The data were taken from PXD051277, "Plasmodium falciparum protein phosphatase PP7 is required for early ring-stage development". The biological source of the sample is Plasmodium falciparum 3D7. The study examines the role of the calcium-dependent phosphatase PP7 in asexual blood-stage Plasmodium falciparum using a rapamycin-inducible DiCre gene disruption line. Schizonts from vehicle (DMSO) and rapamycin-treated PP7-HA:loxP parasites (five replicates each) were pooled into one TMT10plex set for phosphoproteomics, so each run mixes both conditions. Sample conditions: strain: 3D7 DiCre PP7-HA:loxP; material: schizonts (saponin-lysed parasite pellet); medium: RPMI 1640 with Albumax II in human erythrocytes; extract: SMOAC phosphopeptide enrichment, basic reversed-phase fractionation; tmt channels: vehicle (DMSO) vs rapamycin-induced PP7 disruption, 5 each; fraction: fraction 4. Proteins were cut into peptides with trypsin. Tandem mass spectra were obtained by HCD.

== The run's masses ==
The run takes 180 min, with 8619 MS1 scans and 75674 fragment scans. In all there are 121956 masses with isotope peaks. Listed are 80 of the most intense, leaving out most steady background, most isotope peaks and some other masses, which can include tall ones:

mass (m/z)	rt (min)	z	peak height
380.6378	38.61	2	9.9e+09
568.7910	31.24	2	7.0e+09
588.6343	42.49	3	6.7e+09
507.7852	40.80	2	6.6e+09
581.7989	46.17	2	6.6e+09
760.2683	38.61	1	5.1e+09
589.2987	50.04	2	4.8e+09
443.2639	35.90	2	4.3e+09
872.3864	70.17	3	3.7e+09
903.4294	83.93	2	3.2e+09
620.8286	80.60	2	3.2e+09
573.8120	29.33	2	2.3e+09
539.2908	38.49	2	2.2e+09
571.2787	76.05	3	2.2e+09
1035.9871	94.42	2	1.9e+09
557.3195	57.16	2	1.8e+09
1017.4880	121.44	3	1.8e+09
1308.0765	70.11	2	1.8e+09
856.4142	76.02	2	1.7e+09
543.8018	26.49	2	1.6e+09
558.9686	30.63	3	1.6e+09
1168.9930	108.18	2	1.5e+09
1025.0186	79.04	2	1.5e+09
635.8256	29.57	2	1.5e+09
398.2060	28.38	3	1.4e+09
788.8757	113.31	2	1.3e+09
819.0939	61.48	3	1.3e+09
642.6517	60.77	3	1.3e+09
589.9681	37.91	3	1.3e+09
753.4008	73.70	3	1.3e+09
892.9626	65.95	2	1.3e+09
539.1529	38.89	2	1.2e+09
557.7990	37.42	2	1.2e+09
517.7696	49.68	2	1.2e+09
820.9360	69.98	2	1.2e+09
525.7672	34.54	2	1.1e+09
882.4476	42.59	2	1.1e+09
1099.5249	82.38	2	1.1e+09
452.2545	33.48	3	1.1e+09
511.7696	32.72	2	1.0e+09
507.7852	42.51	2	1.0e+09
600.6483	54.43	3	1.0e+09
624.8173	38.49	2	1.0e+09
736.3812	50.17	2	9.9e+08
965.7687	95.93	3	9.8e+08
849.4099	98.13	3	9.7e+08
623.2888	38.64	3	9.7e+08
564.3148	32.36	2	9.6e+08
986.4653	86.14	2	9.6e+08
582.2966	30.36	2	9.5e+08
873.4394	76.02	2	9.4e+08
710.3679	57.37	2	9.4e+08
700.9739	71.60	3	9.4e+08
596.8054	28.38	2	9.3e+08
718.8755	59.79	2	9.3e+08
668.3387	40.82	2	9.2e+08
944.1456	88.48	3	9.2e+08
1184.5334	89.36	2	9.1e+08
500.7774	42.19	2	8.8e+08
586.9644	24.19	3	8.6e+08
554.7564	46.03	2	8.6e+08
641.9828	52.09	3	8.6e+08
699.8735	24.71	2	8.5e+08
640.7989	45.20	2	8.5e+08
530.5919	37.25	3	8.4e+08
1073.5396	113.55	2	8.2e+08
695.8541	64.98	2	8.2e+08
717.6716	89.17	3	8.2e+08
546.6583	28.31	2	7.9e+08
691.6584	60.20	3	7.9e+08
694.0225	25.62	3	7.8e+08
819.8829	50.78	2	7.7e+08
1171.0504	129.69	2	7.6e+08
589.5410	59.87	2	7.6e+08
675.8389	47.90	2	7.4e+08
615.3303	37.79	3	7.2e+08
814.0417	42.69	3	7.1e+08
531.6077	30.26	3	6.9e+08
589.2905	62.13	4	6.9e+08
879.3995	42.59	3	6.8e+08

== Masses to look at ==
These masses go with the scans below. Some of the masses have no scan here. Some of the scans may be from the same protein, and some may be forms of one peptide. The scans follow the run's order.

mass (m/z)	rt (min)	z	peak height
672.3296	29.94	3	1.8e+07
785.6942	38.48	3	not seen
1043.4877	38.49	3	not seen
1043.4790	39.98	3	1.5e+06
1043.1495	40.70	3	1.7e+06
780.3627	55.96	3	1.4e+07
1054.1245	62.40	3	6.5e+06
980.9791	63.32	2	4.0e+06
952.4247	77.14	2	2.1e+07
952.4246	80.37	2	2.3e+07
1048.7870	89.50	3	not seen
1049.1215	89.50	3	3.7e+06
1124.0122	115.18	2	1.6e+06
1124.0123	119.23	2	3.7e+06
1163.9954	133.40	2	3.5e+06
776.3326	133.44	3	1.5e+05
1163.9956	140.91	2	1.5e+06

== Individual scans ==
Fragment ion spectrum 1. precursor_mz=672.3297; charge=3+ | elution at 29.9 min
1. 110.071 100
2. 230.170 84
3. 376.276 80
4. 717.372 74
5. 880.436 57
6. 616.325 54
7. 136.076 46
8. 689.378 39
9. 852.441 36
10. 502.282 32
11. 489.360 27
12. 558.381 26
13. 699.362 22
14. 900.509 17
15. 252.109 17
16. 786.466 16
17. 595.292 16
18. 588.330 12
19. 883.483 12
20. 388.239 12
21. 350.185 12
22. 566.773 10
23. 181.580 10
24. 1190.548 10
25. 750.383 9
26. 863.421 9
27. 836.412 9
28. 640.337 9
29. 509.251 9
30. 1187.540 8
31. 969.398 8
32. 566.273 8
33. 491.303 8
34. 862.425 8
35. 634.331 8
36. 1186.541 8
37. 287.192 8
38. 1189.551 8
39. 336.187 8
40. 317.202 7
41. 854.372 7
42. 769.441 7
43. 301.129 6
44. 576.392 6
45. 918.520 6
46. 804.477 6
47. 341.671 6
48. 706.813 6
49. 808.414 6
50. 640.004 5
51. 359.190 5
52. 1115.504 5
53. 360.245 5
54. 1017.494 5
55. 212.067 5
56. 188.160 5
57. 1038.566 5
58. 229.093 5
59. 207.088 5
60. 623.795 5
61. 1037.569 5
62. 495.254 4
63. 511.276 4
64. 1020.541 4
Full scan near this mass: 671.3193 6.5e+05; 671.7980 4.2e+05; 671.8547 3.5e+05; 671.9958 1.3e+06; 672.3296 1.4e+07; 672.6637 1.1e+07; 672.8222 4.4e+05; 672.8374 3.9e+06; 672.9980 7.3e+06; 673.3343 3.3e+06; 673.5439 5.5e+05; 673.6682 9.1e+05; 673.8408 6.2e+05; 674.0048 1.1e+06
Peak annotations: 376.28 [y1] | 489.36 [y2] | 287.19 [b1] | 388.24 [b2] | 502.28 [b3] | 616.33 [b4] | 717.37 [b5] | 880.44 [b6] | 1017.49 [b7] | 509.25 [b7²⁺] | 566.27 [b8²⁺] | 558.38 [y3-H3PO4] | 786.47 [y5-H3PO4] | 900.51 [y6-H3PO4] | 1037.57 [y7-H3PO4] | 699.36 [b5-H2O] | 862.43 [b6-H2O] | 360.25 [a2] | 588.33 [a4] | 689.38 [a5] | 852.44 [a6] | 229.09 [internal-NN] | 252.11 [internal-HN] | 301.13 [internal-YH] | 110.07 [H immonium] | 136.08 [Y immonium] | 230.17 [tag ion] | 566.77 [b8²⁺+i] | 1038.57 [y7-H3PO4+i]
Putative peptide: (tmt)-GTNNTYHNNNS(ph)IK(tmt) (prob. 99%)
From: Bromodomain protein 2, putative (PF3D7_1212900, Q8I5S4)

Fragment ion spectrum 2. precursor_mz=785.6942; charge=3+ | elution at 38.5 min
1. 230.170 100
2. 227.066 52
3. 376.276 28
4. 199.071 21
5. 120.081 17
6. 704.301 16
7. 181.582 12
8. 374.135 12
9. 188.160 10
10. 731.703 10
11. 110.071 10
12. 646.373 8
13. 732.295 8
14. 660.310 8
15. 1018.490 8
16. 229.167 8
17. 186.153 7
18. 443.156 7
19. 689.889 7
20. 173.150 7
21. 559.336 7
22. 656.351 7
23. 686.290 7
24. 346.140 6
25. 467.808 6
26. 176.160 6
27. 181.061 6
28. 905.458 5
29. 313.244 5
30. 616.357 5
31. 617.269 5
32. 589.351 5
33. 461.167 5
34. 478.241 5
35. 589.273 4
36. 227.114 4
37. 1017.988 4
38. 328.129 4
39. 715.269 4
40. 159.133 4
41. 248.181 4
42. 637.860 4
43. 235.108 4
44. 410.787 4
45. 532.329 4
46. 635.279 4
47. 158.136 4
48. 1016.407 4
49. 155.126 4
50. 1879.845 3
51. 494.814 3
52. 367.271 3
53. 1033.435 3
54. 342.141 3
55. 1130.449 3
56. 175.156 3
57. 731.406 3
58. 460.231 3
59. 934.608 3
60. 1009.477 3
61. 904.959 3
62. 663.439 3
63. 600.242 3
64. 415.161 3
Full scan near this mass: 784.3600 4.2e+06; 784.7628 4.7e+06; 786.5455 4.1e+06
Peak annotations: 376.28 [y1] | 367.27 [y2²⁺] | 410.79 [y3²⁺] | 934.61 [y4] | 467.81 [y4²⁺] | 532.33 [y5²⁺] | 589.35 [y6²⁺] | 646.37 [y7²⁺] | 689.89 [y8²⁺] | 637.86 [y7-NH3²⁺] | 227.07 [b2-H3PO4] | 374.14 [b3-H3PO4] | 461.17 [b4-H3PO4] | 617.27 [b5-H3PO4] | 732.30 [b6-H3PO4] | 120.08 [F immonium] | 230.17 [tag ion]
Putative peptide: (ac)-S(ph)DFSRDM(ox)SNNENSK(tmt)K(tmt) (prob. 80%); else (ac)-SDFS(ph)RDM(ox)SNNENSK(tmt)K(tmt) (prob. 20%)
The peaks do not settle the modification site.
From: SNARE protein, putative (PF3D7_1324700, C0H5D3)

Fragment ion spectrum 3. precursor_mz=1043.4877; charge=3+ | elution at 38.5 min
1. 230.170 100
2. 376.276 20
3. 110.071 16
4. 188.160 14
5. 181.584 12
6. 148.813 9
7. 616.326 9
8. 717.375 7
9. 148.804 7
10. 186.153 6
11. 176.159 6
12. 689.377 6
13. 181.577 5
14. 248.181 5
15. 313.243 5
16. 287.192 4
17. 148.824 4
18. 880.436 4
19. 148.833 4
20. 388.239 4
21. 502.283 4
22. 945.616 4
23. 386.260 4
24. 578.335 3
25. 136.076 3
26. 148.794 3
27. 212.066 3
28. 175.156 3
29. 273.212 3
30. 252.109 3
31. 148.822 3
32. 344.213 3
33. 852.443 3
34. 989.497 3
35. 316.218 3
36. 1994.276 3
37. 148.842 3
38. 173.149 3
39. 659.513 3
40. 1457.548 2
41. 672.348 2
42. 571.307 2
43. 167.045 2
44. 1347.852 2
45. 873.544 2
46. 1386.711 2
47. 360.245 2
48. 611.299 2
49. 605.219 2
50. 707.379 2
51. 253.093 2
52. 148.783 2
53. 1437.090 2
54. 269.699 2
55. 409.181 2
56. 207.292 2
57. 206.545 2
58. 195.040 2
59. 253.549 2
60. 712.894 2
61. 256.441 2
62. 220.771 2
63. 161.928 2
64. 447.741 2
Peak annotations: 376.28 [y1] | 578.34 [y3] | 707.38 [y4] | 287.19 [b1] | 388.24 [b2] | 502.28 [b3] | 616.33 [b4] | 717.38 [b5] | 880.44 [b6] | 360.25 [a2] | 689.38 [a5] | 852.44 [a6] | 110.07 [H immonium] | 136.08 [Y immonium] | 230.17 [tag ion]
Putative peptide: (tmt)-GTNNTYHNNNS(ph)IK(tmt)S(ph)QQESDK(tmt) isolated at M+2 (prob. 70%); else (tmt)-GTNNTYHN(deam)NNS(ph)IK(tmt)S(ph)QQESDK(tmt) isolated at M+1 (prob. 5%)
Deamidation and a 13C precursor both add about 1 Da.
From: Bromodomain protein 2, putative (PF3D7_1212900, Q8I5S4), if the peptide is right

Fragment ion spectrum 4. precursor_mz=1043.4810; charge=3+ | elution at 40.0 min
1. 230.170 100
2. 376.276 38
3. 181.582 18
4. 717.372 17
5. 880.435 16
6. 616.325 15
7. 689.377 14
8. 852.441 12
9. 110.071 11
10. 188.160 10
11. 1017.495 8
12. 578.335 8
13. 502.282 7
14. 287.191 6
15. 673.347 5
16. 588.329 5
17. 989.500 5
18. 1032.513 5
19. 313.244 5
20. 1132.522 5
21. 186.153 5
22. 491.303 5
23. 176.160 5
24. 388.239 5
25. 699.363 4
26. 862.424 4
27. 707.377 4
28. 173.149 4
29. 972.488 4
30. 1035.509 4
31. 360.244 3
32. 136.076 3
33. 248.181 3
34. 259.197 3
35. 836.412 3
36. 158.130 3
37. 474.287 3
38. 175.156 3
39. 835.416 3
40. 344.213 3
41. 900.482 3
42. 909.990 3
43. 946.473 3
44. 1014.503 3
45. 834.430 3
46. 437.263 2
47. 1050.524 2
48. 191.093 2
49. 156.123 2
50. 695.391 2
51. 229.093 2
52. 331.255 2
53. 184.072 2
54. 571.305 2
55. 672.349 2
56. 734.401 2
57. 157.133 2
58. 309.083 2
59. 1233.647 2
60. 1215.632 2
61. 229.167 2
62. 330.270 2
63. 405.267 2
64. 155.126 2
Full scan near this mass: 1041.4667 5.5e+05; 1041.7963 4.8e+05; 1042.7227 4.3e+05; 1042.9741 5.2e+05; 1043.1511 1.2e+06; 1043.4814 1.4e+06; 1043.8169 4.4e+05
Peak annotations: 376.28 [y1] | 491.30 [y2] | 578.34 [y3] | 707.38 [y4] | 287.19 [b1] | 388.24 [b2] | 502.28 [b3] | 616.33 [b4] | 717.37 [b5] | 880.44 [b6] | 1017.50 [b7] | 946.47 [y6-NH3] | 1032.51 [y7-H3PO4] | 695.39 [y8-H3PO4²⁺] | 699.36 [b5-H2O] | 862.42 [b6-H2O] | 259.20 [a1] | 360.24 [a2] | 474.29 [a3] | 588.33 [a4] | 689.38 [a5] | 852.44 [a6] | 989.50 [a7] | 229.09 [internal-NN] | 110.07 [H immonium] | 136.08 [Y immonium] | 230.17 [tag ion]
Putative peptide: (tmt)-GTNNTYHNNNS(ph)IK(tmt)S(ph)QQESDK(tmt) isolated at M+2 (prob. 90%)
From: Bromodomain protein 2, putative (PF3D7_1212900, Q8I5S4)

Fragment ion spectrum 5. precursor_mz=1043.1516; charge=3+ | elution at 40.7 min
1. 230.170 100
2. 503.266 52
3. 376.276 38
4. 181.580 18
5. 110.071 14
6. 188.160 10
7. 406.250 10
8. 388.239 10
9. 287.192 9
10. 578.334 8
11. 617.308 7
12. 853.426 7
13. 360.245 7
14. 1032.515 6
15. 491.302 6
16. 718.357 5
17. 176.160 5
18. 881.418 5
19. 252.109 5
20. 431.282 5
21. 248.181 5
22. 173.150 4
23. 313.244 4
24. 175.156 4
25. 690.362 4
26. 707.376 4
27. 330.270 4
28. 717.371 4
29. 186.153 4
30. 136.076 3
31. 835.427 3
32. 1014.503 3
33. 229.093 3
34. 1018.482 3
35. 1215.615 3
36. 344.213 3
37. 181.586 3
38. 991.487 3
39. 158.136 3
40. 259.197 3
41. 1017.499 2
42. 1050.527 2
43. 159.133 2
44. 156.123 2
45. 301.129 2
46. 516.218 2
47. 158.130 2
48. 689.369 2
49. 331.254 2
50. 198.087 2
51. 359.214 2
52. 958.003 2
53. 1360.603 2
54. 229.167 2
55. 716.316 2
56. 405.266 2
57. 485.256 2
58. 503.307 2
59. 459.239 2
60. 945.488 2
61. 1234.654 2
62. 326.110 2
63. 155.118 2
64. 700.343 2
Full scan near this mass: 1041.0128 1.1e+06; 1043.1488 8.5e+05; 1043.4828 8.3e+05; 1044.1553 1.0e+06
Compared with scan 1, the neutral mass is about 1112.47 Da heavier. Recurring here: that scan's b1, b2 and y1.
Peak annotations: 376.28 [y1] | 491.30 [y2] | 578.33 [y3] | 707.38 [y4] | 835.43 [y5] | 1050.53 [y7] | 287.19 [b1] | 388.24 [b2] | 503.27 [b3] | 617.31 [b4] | 718.36 [b5] | 689.37 [y4-H2O] | 945.49 [y6-H2O] | 1032.52 [y7-H2O] | 485.26 [b3-H2O] | 700.34 [b5-H2O] | 259.20 [a1] | 360.25 [a2] | 690.36 [a5] | 229.09 [internal-NN] | 252.11 [internal-HN] | 110.07 [H immonium] | 136.08 [Y immonium] | 230.17 [tag ion]
Putative peptide: (tmt)-GTN(deam)NTY(ph)HNNNS(ph)IK(tmt)SQQESDK(tmt) (prob. 90%)
From: Bromodomain protein 2, putative (PF3D7_1212900, Q8I5S4)

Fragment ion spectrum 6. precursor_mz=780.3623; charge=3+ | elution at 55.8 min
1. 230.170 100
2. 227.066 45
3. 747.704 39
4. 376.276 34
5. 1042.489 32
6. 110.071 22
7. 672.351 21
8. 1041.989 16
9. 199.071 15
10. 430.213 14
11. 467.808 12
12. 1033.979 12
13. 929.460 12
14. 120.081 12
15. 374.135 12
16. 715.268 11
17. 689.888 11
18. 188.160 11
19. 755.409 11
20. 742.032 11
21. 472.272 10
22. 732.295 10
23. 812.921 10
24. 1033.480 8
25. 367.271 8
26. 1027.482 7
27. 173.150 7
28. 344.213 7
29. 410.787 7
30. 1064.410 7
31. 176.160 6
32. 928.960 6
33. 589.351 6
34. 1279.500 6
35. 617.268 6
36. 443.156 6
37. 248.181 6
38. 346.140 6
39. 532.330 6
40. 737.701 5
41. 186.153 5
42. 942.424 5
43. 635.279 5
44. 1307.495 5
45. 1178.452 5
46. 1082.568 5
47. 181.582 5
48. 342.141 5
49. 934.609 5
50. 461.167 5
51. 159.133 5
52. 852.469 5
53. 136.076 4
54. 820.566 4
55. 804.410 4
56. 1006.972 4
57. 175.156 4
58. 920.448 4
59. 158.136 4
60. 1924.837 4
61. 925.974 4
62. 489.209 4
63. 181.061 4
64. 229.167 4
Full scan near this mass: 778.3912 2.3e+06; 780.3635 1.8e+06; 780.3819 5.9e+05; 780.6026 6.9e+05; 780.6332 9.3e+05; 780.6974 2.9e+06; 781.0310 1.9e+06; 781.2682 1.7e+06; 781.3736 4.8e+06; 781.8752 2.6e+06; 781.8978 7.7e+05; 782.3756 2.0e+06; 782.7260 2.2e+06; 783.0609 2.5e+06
Peak annotations: 376.28 [y1] | 367.27 [y2²⁺] | 820.57 [y3] | 410.79 [y3²⁺] | 934.61 [y4] | 467.81 [y4²⁺] | 532.33 [y5²⁺] | 589.35 [y6²⁺] | 689.89 [y8²⁺] | 755.41 [y9²⁺] | 812.92 [y10²⁺] | 672.35 [y13³⁺] | 804.41 [y10-NH3²⁺] | 925.97 [y12-NH3²⁺] | 227.07 [b2-H3PO4] | 374.14 [b3-H3PO4] | 461.17 [b4-H3PO4] | 617.27 [b5-H3PO4] | 732.30 [b6-H3PO4] | 1064.41 [b9-H3PO4] | 1178.45 [b10-H3PO4] | 1307.50 [b11-H3PO4] | 747.70 [precursor-H3PO4³⁺] | 120.08 [F immonium] | 230.17 [tag ion]
Putative peptide: (ac)-S(ph)DFSRDMSNNENSK(tmt)K(tmt) (prob. 80%); else (ac)-SDFS(ph)RDMSNNENSK(tmt)K(tmt) (prob. 15%)
The peaks do not settle the modification site.
From: SNARE protein, putative (PF3D7_1324700, C0H5D3)

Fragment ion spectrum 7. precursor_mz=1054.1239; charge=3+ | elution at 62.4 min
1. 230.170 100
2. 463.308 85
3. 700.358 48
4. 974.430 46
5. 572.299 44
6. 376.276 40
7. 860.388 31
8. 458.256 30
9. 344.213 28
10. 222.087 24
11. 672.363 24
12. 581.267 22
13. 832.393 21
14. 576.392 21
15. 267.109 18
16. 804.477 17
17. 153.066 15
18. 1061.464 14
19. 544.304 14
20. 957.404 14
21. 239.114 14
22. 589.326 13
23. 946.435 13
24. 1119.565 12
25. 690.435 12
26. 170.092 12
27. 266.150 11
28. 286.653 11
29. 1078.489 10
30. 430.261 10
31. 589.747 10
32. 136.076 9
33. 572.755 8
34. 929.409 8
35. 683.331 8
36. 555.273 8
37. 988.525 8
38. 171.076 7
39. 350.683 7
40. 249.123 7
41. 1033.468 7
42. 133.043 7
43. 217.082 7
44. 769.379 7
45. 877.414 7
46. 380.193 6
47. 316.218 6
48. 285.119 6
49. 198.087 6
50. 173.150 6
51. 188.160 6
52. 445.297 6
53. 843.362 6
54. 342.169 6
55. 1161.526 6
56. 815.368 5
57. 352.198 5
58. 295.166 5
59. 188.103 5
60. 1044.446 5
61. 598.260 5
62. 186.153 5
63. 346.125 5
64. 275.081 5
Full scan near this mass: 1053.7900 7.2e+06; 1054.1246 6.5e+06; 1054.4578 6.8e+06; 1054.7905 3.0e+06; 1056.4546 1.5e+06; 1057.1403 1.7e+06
Peak annotations: 376.28 [y1] | 463.31 [y2] | 576.39 [y3] | 690.44 [y4] | 804.48 [y5] | 344.21 [b1] | 458.26 [b2] | 572.30 [b3] | 700.36 [b4] | 860.39 [b5] | 974.43 [b6] | 1061.46 [b7] | 445.30 [y2-H2O] | 988.53 [y7-H3PO4] | 1119.57 [y8-H3PO4] | 555.27 [b3-NH3] | 683.33 [b4-NH3] | 843.36 [b5-NH3] | 957.40 [b6-NH3] | 1044.45 [b7-NH3] | 316.22 [a1] | 430.26 [a2] | 544.30 [a3] | 672.36 [a4] | 832.39 [a5] | 946.44 [a6] | 1033.47 [a7] | 217.08 [internal-TD] | 275.08 [internal-C(cam)N] | 346.13 [internal-TDE] | 133.04 [C(cam) immonium] | 136.08 [Y immonium] | 230.17 [tag ion]
Putative peptide: (tmt)-NNNQC(cam)NSM(ox)NITDEYMS(ph)DNNISK(tmt) (prob. 98%)
From: Bromodomain protein 2, putative (PF3D7_1212900, Q8I5S4)

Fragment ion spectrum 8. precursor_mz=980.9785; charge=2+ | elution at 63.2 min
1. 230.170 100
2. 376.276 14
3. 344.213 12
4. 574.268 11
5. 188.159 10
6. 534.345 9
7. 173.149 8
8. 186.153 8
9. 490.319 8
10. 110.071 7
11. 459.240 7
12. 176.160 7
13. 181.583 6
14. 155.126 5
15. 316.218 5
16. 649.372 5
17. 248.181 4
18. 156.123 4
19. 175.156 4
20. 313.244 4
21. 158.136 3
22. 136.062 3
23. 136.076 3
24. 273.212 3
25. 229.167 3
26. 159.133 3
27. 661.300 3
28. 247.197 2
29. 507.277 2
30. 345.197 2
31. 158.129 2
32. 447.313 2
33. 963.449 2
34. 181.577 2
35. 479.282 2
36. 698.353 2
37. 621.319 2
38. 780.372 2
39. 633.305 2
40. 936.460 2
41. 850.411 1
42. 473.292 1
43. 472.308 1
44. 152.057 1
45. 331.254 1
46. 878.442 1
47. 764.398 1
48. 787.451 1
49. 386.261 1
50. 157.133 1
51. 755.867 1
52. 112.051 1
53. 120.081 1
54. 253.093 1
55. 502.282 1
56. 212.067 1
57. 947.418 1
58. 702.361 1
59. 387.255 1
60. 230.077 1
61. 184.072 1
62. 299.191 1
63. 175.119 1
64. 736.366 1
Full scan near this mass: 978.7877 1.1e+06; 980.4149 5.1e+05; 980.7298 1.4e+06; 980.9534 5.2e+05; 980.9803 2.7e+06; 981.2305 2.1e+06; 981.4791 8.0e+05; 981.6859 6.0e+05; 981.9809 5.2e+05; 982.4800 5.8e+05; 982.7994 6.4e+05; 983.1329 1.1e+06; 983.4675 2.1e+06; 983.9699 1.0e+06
Peak annotations: 376.28 [y1] | 490.32 [y2] | 344.21 [b1] | 507.28 [b2] | 621.32 [b3] | 963.45 [b6] | 472.31 [y2-H2O] | 473.29 [y2-NH3] | 787.45 [y5-H3PO4] | 316.22 [a1] | 479.28 [a2] | 136.08 [Y immonium] | 230.17 [tag ion]
Putative peptide: (tmt)-NYNNNNIIS(ph)DNK(tmt) (prob. 99%)
From: Bromodomain protein 2, putative (PF3D7_1212900, Q8I5S4)

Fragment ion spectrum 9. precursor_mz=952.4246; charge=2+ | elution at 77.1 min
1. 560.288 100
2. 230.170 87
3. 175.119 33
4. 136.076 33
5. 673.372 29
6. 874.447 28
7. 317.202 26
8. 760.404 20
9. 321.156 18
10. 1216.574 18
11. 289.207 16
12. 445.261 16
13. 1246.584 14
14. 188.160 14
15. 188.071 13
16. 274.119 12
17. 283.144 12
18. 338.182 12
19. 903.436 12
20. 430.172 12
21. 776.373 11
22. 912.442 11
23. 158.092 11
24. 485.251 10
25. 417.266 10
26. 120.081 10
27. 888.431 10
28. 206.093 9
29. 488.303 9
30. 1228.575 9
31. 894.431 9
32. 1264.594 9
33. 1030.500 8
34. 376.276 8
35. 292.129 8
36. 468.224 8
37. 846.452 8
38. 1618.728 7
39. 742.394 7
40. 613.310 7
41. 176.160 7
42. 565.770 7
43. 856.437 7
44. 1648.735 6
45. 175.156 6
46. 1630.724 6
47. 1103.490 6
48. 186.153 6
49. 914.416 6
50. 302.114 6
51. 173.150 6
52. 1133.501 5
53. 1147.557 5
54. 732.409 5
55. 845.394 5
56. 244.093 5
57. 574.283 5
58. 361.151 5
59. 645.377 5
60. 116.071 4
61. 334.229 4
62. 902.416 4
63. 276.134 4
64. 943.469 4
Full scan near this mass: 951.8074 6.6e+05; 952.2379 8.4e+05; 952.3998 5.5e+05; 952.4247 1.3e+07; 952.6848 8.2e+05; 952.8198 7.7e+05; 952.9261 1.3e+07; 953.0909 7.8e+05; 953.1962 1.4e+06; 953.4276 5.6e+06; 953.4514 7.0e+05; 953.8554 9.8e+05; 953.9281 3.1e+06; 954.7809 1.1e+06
Peak annotations: 175.12 [y1] | 338.18 [y2] | 485.25 [y3] | 613.31 [y4] | 776.37 [y5] | 317.20 [b1] | 445.26 [b2] | 560.29 [b3] | 673.37 [b4] | 760.40 [b5] | 874.45 [b6] | 158.09 [y1-NH3] | 321.16 [y2-NH3] | 468.22 [y3-NH3] | 845.39 [y6-H3PO4] | 1133.50 [y9-H3PO4] | 1246.58 [y10-H3PO4] | 742.39 [b5-H2O] | 856.44 [b6-H2O] | 943.47 [b7-H2O] | 1030.50 [b8-H3PO4] | 289.21 [a1] | 417.27 [a2] | 645.38 [a4] | 732.41 [a5] | 846.45 [a6] | 903.44 [precursor-H3PO4²⁺] | 244.09 [internal-QD] | 276.13 [internal-QF] | 292.13 [internal-YQ] | 120.08 [F immonium] | 136.08 [Y immonium] | 230.17 [tag ion]
Putative peptide: (tmt)-SQDLSNSS(ph)YQFYR (prob. 85%); else (tmt)-SQDLSNS(ph)SYQFYR (prob. 10%)
The peaks do not settle the modification site.
From: SNARE protein, putative (PF3D7_1324700, C0H5D3)

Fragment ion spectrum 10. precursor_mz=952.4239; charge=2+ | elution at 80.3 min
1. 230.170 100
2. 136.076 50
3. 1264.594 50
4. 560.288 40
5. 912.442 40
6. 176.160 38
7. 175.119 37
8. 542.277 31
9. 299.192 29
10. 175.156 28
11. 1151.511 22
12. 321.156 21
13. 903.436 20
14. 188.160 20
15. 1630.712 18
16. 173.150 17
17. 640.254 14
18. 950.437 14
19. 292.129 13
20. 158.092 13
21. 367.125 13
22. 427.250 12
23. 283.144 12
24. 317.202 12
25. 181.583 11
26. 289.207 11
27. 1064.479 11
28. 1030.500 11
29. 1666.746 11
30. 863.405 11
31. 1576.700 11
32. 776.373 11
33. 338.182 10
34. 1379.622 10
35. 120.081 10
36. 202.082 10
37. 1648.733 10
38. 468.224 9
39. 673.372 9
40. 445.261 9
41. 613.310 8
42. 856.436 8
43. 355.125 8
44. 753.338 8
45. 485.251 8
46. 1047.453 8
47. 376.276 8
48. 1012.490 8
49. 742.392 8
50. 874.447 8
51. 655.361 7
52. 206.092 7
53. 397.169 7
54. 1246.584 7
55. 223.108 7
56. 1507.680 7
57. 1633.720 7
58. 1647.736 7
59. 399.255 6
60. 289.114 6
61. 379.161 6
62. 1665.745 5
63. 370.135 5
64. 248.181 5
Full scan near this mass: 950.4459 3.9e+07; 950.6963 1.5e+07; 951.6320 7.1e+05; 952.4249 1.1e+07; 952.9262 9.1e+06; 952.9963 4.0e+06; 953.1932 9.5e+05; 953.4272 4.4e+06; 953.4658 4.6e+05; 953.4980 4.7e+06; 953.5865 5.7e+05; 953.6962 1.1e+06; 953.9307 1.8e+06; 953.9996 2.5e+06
The same precursor as scan 9, but 3 min later. A modification may sit on another residue here, which would move the fragments between the two sites. Shared peaks include that scan's y1, y2, y3, y4 and y5.
Peak annotations: 175.12 [y1] | 338.18 [y2] | 485.25 [y3] | 613.31 [y4] | 776.37 [y5] | 863.41 [y6] | 950.44 [y7] | 1064.48 [y8] | 1151.51 [y9] | 1264.59 [y10] | 1379.62 [y11] | 1507.68 [y12] | 397.17 [b1] | 640.25 [b3] | 753.34 [b4] | 158.09 [y1-NH3] | 321.16 [y2-NH3] | 468.22 [y3-NH3] | 1047.45 [y8-NH3] | 1246.58 [y10-H2O] | 427.25 [b2-H3PO4] | 542.28 [b3-H3PO4] | 655.36 [b4-H3PO4] | 742.39 [b5-H3PO4] | 856.44 [b6-H3PO4] | 1030.50 [b8-H3PO4] | 903.44 [precursor-H3PO4²⁺] | 202.08 [internal-SN] | 289.11 [internal-SNS] | 292.13 [internal-YQ] | 379.16 [internal-SYQ] | 120.08 [F immonium] | 136.08 [Y immonium] | 230.17 [tag ion]
Putative peptide: (tmt)-S(ph)QDLSNSSYQFYR (prob. 99%)
From: SNARE protein, putative (PF3D7_1324700, C0H5D3)

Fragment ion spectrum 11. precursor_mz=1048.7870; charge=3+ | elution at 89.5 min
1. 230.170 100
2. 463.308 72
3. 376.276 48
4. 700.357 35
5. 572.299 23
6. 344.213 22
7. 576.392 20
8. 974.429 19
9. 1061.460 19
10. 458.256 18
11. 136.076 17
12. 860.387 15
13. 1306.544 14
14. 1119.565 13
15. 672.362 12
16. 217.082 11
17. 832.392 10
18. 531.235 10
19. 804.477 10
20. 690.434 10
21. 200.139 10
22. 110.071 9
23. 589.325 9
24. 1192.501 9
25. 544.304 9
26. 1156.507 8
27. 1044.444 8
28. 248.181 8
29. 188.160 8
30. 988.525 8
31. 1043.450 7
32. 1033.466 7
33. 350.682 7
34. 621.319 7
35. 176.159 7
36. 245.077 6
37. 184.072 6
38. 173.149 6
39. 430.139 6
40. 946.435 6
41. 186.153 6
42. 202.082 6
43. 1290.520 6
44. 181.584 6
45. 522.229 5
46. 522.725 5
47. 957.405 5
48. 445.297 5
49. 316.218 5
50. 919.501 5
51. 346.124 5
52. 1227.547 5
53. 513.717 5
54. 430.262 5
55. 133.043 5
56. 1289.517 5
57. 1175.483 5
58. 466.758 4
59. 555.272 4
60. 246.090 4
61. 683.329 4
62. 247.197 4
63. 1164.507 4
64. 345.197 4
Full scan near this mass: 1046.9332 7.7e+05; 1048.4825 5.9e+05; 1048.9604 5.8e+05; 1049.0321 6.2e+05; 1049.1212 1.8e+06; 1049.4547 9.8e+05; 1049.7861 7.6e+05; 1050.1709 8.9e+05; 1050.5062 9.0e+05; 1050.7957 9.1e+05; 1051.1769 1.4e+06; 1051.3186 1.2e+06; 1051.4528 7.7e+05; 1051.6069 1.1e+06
Compared with scan 7, this peptide measures about 16.01 Da lighter. The peaks in common include scan 7's b5, b6, b7, y1, y2, y3, y4 and y5.
Peak annotations: 376.28 [y1] | 463.31 [y2] | 576.39 [y3] | 690.43 [y4] | 804.48 [y5] | 919.50 [y6] | 344.21 [b1] | 458.26 [b2] | 572.30 [b3] | 700.36 [b4] | 860.39 [b5] | 974.43 [b6] | 1061.46 [b7] | 1192.50 [b8] | 1306.54 [b9] | 445.30 [y2-H2O] | 988.53 [y7-H3PO4] | 1119.57 [y8-H3PO4] | 555.27 [b3-NH3] | 683.33 [b4-NH3] | 957.41 [b6-NH3] | 1043.45 [b7-H2O] | 1044.44 [b7-NH3] | 1175.48 [b8-NH3] | 1289.52 [b9-NH3] | 316.22 [a1] | 430.26 [a2] | 544.30 [a3] | 672.36 [a4] | 832.39 [a5] | 946.44 [a6] | 1033.47 [a7] | 1164.51 [a8] | 184.07 [internal-NS-H2O] | 202.08 [internal-NS] | 217.08 [internal-TD] | 245.08 [internal-DE] | 246.09 [internal-MN] | 346.12 [internal-TDE] | 133.04 [C(cam) immonium] | 136.08 [Y immonium] | 230.17 [tag ion] | 1290.52 [b9-NH3+i]
Putative peptide: (tmt)-NNNQC(cam)NSMNITDEYMS(ph)DNNISK(tmt) (prob. 98%)
From: Bromodomain protein 2, putative (PF3D7_1212900, Q8I5S4)

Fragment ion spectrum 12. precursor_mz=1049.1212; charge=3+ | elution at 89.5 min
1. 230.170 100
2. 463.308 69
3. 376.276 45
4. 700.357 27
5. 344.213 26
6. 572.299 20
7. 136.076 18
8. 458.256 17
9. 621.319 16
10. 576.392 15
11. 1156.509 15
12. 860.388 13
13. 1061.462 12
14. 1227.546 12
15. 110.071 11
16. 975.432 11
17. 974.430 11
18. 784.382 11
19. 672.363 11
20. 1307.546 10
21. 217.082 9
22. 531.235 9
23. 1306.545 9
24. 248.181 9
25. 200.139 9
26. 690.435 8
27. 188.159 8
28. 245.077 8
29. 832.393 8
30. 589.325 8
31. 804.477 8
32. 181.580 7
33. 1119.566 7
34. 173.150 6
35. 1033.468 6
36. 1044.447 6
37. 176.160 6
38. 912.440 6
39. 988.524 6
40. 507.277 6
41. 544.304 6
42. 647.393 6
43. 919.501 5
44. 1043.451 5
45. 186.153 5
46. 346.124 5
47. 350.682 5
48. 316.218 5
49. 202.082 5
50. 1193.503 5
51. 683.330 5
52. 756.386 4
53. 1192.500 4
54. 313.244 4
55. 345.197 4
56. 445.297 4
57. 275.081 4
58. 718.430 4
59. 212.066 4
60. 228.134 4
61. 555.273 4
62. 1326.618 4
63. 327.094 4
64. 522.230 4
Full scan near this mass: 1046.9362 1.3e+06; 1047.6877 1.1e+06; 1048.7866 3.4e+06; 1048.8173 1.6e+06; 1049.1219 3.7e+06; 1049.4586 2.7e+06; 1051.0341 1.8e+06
Peak annotations: 376.28 [y1] | 463.31 [y2] | 576.39 [y3] | 690.44 [y4] | 804.48 [y5] | 919.50 [y6] | 344.21 [b1] | 458.26 [b2] | 572.30 [b3] | 700.36 [b4] | 860.39 [b5] | 974.43 [b6] | 1061.46 [b7] | 1192.50 [b8] | 1306.55 [b9] | 445.30 [y2-H2O] | 988.52 [y7-H3PO4] | 1119.57 [y8-H3PO4] | 555.27 [b3-NH3] | 683.33 [b4-NH3] | 1043.45 [b7-H2O] | 316.22 [a1] | 544.30 [a3] | 672.36 [a4] | 832.39 [a5] | 1033.47 [a7] | 200.14 [internal-NI-CO] | 202.08 [internal-NS] | 217.08 [internal-TD] | 228.13 [internal-NI] | 245.08 [internal-DE] | 275.08 [internal-C(cam)N] | 346.12 [internal-TDE] | 136.08 [Y immonium] | 230.17 [tag ion] | 975.43 [b6+i] | 1044.45 [b7-H2O+i] | 1193.50 [b8+i] | 1307.55 [b9+i]
Putative peptide: (tmt)-NNNQC(cam)NSMNITDEYMS(ph)DNNISK(tmt) isolated at M+1 (prob. 95%)
From: Bromodomain protein 2, putative (PF3D7_1212900, Q8I5S4)

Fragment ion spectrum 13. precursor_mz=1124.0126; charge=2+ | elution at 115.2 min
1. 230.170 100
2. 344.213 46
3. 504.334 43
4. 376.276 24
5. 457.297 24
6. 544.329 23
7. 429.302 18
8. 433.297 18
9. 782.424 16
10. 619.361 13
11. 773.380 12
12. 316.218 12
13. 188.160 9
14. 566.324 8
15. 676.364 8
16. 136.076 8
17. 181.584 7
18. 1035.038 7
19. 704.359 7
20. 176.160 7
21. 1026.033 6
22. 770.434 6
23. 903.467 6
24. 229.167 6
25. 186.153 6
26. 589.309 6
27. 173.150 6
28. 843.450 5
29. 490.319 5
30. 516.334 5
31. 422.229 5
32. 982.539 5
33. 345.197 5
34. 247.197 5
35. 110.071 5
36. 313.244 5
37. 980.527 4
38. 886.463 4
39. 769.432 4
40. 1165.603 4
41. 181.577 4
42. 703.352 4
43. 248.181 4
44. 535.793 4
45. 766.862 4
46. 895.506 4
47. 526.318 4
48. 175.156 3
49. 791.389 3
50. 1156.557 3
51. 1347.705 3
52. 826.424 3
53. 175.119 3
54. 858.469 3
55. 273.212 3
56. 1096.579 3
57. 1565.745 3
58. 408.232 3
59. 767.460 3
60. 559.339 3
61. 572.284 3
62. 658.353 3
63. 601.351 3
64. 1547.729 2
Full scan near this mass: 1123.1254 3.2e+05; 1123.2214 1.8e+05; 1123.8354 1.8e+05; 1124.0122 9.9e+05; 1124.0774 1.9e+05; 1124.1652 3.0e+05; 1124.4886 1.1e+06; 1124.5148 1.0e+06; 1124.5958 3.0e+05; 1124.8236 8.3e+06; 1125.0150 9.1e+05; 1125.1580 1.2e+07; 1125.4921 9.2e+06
Peak annotations: 376.28 [y1] | 433.30 [y2] | 504.33 [y3] | 619.36 [y4] | 782.42 [y5] | 895.51 [y6] | 982.54 [y7] | 1096.58 [y8] | 344.21 [b1] | 457.30 [b2] | 544.33 [b3] | 704.36 [b4] | 601.35 [y4-H2O] | 1165.60 [y9-H3PO4] | 526.32 [b3-H2O] | 773.38 [b5-H3PO4] | 886.46 [b6-H3PO4] | 316.22 [a1] | 429.30 [a2] | 516.33 [a3] | 676.36 [a4] | 136.08 [Y immonium] | 230.17 [tag ion]
Putative peptide: (tmt)-NLSC(cam)S(ph)LS(ph)NSIYDAGK(tmt) (prob. 99%)
From: Bromodomain protein 2, putative (PF3D7_1212900, Q8I5S4)

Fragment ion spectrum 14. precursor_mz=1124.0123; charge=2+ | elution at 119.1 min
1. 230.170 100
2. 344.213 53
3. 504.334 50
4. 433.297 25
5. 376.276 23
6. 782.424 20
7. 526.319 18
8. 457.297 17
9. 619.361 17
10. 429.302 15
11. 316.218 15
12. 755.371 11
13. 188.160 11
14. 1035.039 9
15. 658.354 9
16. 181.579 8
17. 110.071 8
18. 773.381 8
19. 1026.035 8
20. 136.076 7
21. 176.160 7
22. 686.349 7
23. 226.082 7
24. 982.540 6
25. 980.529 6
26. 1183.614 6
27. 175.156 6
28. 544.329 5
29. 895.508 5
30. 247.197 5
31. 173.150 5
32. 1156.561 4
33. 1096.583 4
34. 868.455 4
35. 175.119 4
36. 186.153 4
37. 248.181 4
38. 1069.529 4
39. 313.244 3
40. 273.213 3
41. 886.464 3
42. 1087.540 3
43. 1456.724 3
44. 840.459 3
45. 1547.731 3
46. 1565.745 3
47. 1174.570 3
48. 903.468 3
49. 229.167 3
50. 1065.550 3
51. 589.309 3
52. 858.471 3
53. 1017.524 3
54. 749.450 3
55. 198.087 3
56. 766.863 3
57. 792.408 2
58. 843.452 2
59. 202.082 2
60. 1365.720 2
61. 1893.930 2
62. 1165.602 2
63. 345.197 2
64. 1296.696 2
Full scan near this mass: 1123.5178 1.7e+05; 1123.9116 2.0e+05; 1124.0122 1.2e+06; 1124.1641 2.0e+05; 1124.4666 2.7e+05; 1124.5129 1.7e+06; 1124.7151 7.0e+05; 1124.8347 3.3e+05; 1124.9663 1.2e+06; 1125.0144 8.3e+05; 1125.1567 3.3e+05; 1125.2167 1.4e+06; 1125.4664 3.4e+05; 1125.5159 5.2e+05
Peak annotations: 376.28 [y1] | 433.30 [y2] | 504.33 [y3] | 619.36 [y4] | 782.42 [y5] | 895.51 [y6] | 982.54 [y7] | 1096.58 [y8] | 344.21 [b1] | 457.30 [b2] | 1165.60 [y9-H3PO4] | 1365.72 [y11-H3PO4] | 526.32 [b3-H3PO4] | 686.35 [b4-H3PO4] | 773.38 [b5-H3PO4] | 886.46 [b6-H3PO4] | 316.22 [a1] | 429.30 [a2] | 202.08 [internal-NS] | 136.08 [Y immonium] | 230.17 [tag ion]
Putative peptide: (tmt)-NLS(ph)C(cam)SLS(ph)NSIYDAGK(tmt) (prob. 45%); else (tmt)-NLSC(cam)S(ph)LS(ph)NSIYDAGK(tmt) (prob. 35%); else (tmt)-NLS(ph)C(cam)S(ph)LSNSIYDAGK(tmt) (prob. 15%)
The peaks do not settle the modification site.
From: Bromodomain protein 2, putative (PF3D7_1212900, Q8I5S4)

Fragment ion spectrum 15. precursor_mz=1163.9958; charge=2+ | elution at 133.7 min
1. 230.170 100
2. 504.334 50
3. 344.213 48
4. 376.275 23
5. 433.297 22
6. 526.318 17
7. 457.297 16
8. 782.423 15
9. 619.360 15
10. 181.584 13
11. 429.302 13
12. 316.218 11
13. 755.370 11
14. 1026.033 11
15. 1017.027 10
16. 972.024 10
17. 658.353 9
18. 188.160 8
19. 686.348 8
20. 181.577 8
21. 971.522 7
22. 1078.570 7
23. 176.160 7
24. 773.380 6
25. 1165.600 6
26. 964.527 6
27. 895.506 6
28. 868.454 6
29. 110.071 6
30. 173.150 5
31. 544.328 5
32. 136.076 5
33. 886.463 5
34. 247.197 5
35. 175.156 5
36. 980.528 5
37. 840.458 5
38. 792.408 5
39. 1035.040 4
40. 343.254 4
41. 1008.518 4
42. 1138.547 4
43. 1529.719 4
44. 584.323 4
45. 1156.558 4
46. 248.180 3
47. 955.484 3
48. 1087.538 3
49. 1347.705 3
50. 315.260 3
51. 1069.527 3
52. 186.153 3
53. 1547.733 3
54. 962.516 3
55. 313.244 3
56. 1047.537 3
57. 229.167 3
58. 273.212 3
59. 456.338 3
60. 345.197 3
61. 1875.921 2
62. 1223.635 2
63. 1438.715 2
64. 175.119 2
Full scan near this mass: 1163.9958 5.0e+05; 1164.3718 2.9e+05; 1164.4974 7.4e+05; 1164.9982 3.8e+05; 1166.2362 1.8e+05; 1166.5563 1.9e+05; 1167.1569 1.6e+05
Against scan 13, this peptide measures about 79.97 Da heavier. Shared peaks include that scan's b2, b3, y1, y2, y3, y4, y5 and y6.
Peak annotations: 376.28 [y1] | 433.30 [y2] | 504.33 [y3] | 619.36 [y4] | 782.42 [y5] | 895.51 [y6] | 344.21 [b1] | 457.30 [b2] | 544.33 [b3] | 964.53 [y7-H3PO4] | 1078.57 [y8-H3PO4] | 526.32 [b3-H2O] | 686.35 [b4-H2O] | 773.38 [b5-H3PO4] | 886.46 [b6-H3PO4] | 316.22 [a1] | 429.30 [a2] | 136.08 [Y immonium] | 230.17 [tag ion]
Putative peptide: (tmt)-NLSC(cam)S(ph)LS(ph)NS(ph)IYDAGK(tmt) (prob. 90%); else (tmt)-NLS(ph)C(cam)SLS(ph)NS(ph)IYDAGK(tmt) (prob. 10%)
The peaks do not settle the modification site.
From: Bromodomain protein 2, putative (PF3D7_1212900, Q8I5S4)

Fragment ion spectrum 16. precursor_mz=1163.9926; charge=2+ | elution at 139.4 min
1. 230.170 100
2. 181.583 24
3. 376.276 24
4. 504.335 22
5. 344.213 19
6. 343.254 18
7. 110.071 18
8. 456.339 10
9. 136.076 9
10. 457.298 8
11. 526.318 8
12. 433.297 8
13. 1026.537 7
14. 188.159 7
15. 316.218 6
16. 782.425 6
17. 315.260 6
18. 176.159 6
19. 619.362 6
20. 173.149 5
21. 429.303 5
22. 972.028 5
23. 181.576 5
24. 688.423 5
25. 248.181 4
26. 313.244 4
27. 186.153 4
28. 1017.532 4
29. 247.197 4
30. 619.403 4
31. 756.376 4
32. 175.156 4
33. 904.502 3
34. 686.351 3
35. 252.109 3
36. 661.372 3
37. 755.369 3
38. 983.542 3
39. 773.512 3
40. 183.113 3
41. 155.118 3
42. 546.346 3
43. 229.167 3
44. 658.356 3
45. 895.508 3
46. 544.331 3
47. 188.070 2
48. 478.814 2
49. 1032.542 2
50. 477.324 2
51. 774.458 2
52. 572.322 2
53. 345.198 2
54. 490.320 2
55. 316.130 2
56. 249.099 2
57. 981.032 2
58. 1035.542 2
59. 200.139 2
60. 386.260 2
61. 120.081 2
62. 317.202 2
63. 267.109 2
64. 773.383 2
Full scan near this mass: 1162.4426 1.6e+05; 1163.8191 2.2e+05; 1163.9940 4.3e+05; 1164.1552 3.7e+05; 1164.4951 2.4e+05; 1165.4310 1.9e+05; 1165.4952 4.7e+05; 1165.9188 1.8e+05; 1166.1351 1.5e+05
Same precursor as scan 15, but 6 min later. Recurring here: scan 15's b2, b3, y1, y2, y3, y4, y5 and y6.
Peak annotations: 376.28 [y1] | 433.30 [y2] | 504.34 [y3] | 619.36 [y4] | 782.43 [y5] | 895.51 [y6] | 344.21 [b1] | 457.30 [b2] | 544.33 [b3] | 526.32 [b3-H2O] | 686.35 [b4-H2O] | 773.38 [b5-H3PO4] | 316.22 [a1] | 429.30 [a2] | 136.08 [Y immonium] | 230.17 [tag ion]
Putative peptide: (tmt)-NLSC(cam)S(ph)LS(ph)NS(ph)IYDAGK(tmt) (prob. 70%); else (tmt)-NLS(ph)C(cam)SLS(ph)NS(ph)IYDAGK(tmt) (prob. 20%)
The peaks do not settle the modification site.
From: Bromodomain protein 2, putative (PF3D7_1212900, Q8I5S4)

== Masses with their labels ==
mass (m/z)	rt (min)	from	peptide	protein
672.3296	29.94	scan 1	(tmt)-GTNNTYHNNNS(ph)IK(tmt)	Bromodomain protein 2, putative (Q8I5S4)
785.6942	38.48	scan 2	(ac)-S(ph)DFSRDM(ox)SNNENSK(tmt)K(tmt) (site uncertain)	SNARE protein, putative (C0H5D3)
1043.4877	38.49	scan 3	(tmt)-GTNNTYHNNNS(ph)IK(tmt)S(ph)QQESDK(tmt) isolated at M+2 (uncertain)	Bromodomain protein 2, putative (Q8I5S4), if the peptide is right
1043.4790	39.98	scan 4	(tmt)-GTNNTYHNNNS(ph)IK(tmt)S(ph)QQESDK(tmt) isolated at M+2	Bromodomain protein 2, putative (Q8I5S4)
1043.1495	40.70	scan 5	(tmt)-GTN(deam)NTY(ph)HNNNS(ph)IK(tmt)SQQESDK(tmt)	Bromodomain protein 2, putative (Q8I5S4)
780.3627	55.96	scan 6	(ac)-S(ph)DFSRDMSNNENSK(tmt)K(tmt) (site uncertain)	SNARE protein, putative (C0H5D3)
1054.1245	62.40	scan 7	(tmt)-NNNQC(cam)NSM(ox)NITDEYMS(ph)DNNISK(tmt)	Bromodomain protein 2, putative (Q8I5S4)
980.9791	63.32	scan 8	(tmt)-NYNNNNIIS(ph)DNK(tmt)	Bromodomain protein 2, putative (Q8I5S4)
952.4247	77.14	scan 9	(tmt)-SQDLSNSS(ph)YQFYR (site uncertain)	SNARE protein, putative (C0H5D3)
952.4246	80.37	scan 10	(tmt)-S(ph)QDLSNSSYQFYR	SNARE protein, putative (C0H5D3)
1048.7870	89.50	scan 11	(tmt)-NNNQC(cam)NSMNITDEYMS(ph)DNNISK(tmt)	Bromodomain protein 2, putative (Q8I5S4)
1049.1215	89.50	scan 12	(tmt)-NNNQC(cam)NSMNITDEYMS(ph)DNNISK(tmt) isolated at M+1	Bromodomain protein 2, putative (Q8I5S4)
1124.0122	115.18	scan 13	(tmt)-NLSC(cam)S(ph)LS(ph)NSIYDAGK(tmt)	Bromodomain protein 2, putative (Q8I5S4)
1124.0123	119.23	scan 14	(tmt)-NLS(ph)C(cam)SLS(ph)NSIYDAGK(tmt) (site uncertain)	Bromodomain protein 2, putative (Q8I5S4)
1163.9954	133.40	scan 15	(tmt)-NLSC(cam)S(ph)LS(ph)NS(ph)IYDAGK(tmt) (site uncertain)	Bromodomain protein 2, putative (Q8I5S4)
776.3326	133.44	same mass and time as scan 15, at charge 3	(tmt)-NLSC(cam)S(ph)LS(ph)NS(ph)IYDAGK(tmt) (site uncertain)	Bromodomain protein 2, putative (Q8I5S4)
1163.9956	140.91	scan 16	(tmt)-NLSC(cam)S(ph)LS(ph)NS(ph)IYDAGK(tmt) (site uncertain)	Bromodomain protein 2, putative (Q8I5S4)

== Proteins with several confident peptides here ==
- Scans 1, 4, 5, 7, 8, 11, 12, 13, 14, 15 and 16: 5 peptides of Bromodomain protein 2, putative (PF3D7_1212900, Q8I5S4). These scans cover residues 87-98, 160-181, 283-297 and 376-395 of its 1088 residues. Scan 3 may belong here too.
- Scans 2, 6, 9 and 10: 2 peptides of SNARE protein, putative (PF3D7_1324700, C0H5D3). These scans cover residues 2-16 and 197-209 of its 221 residues.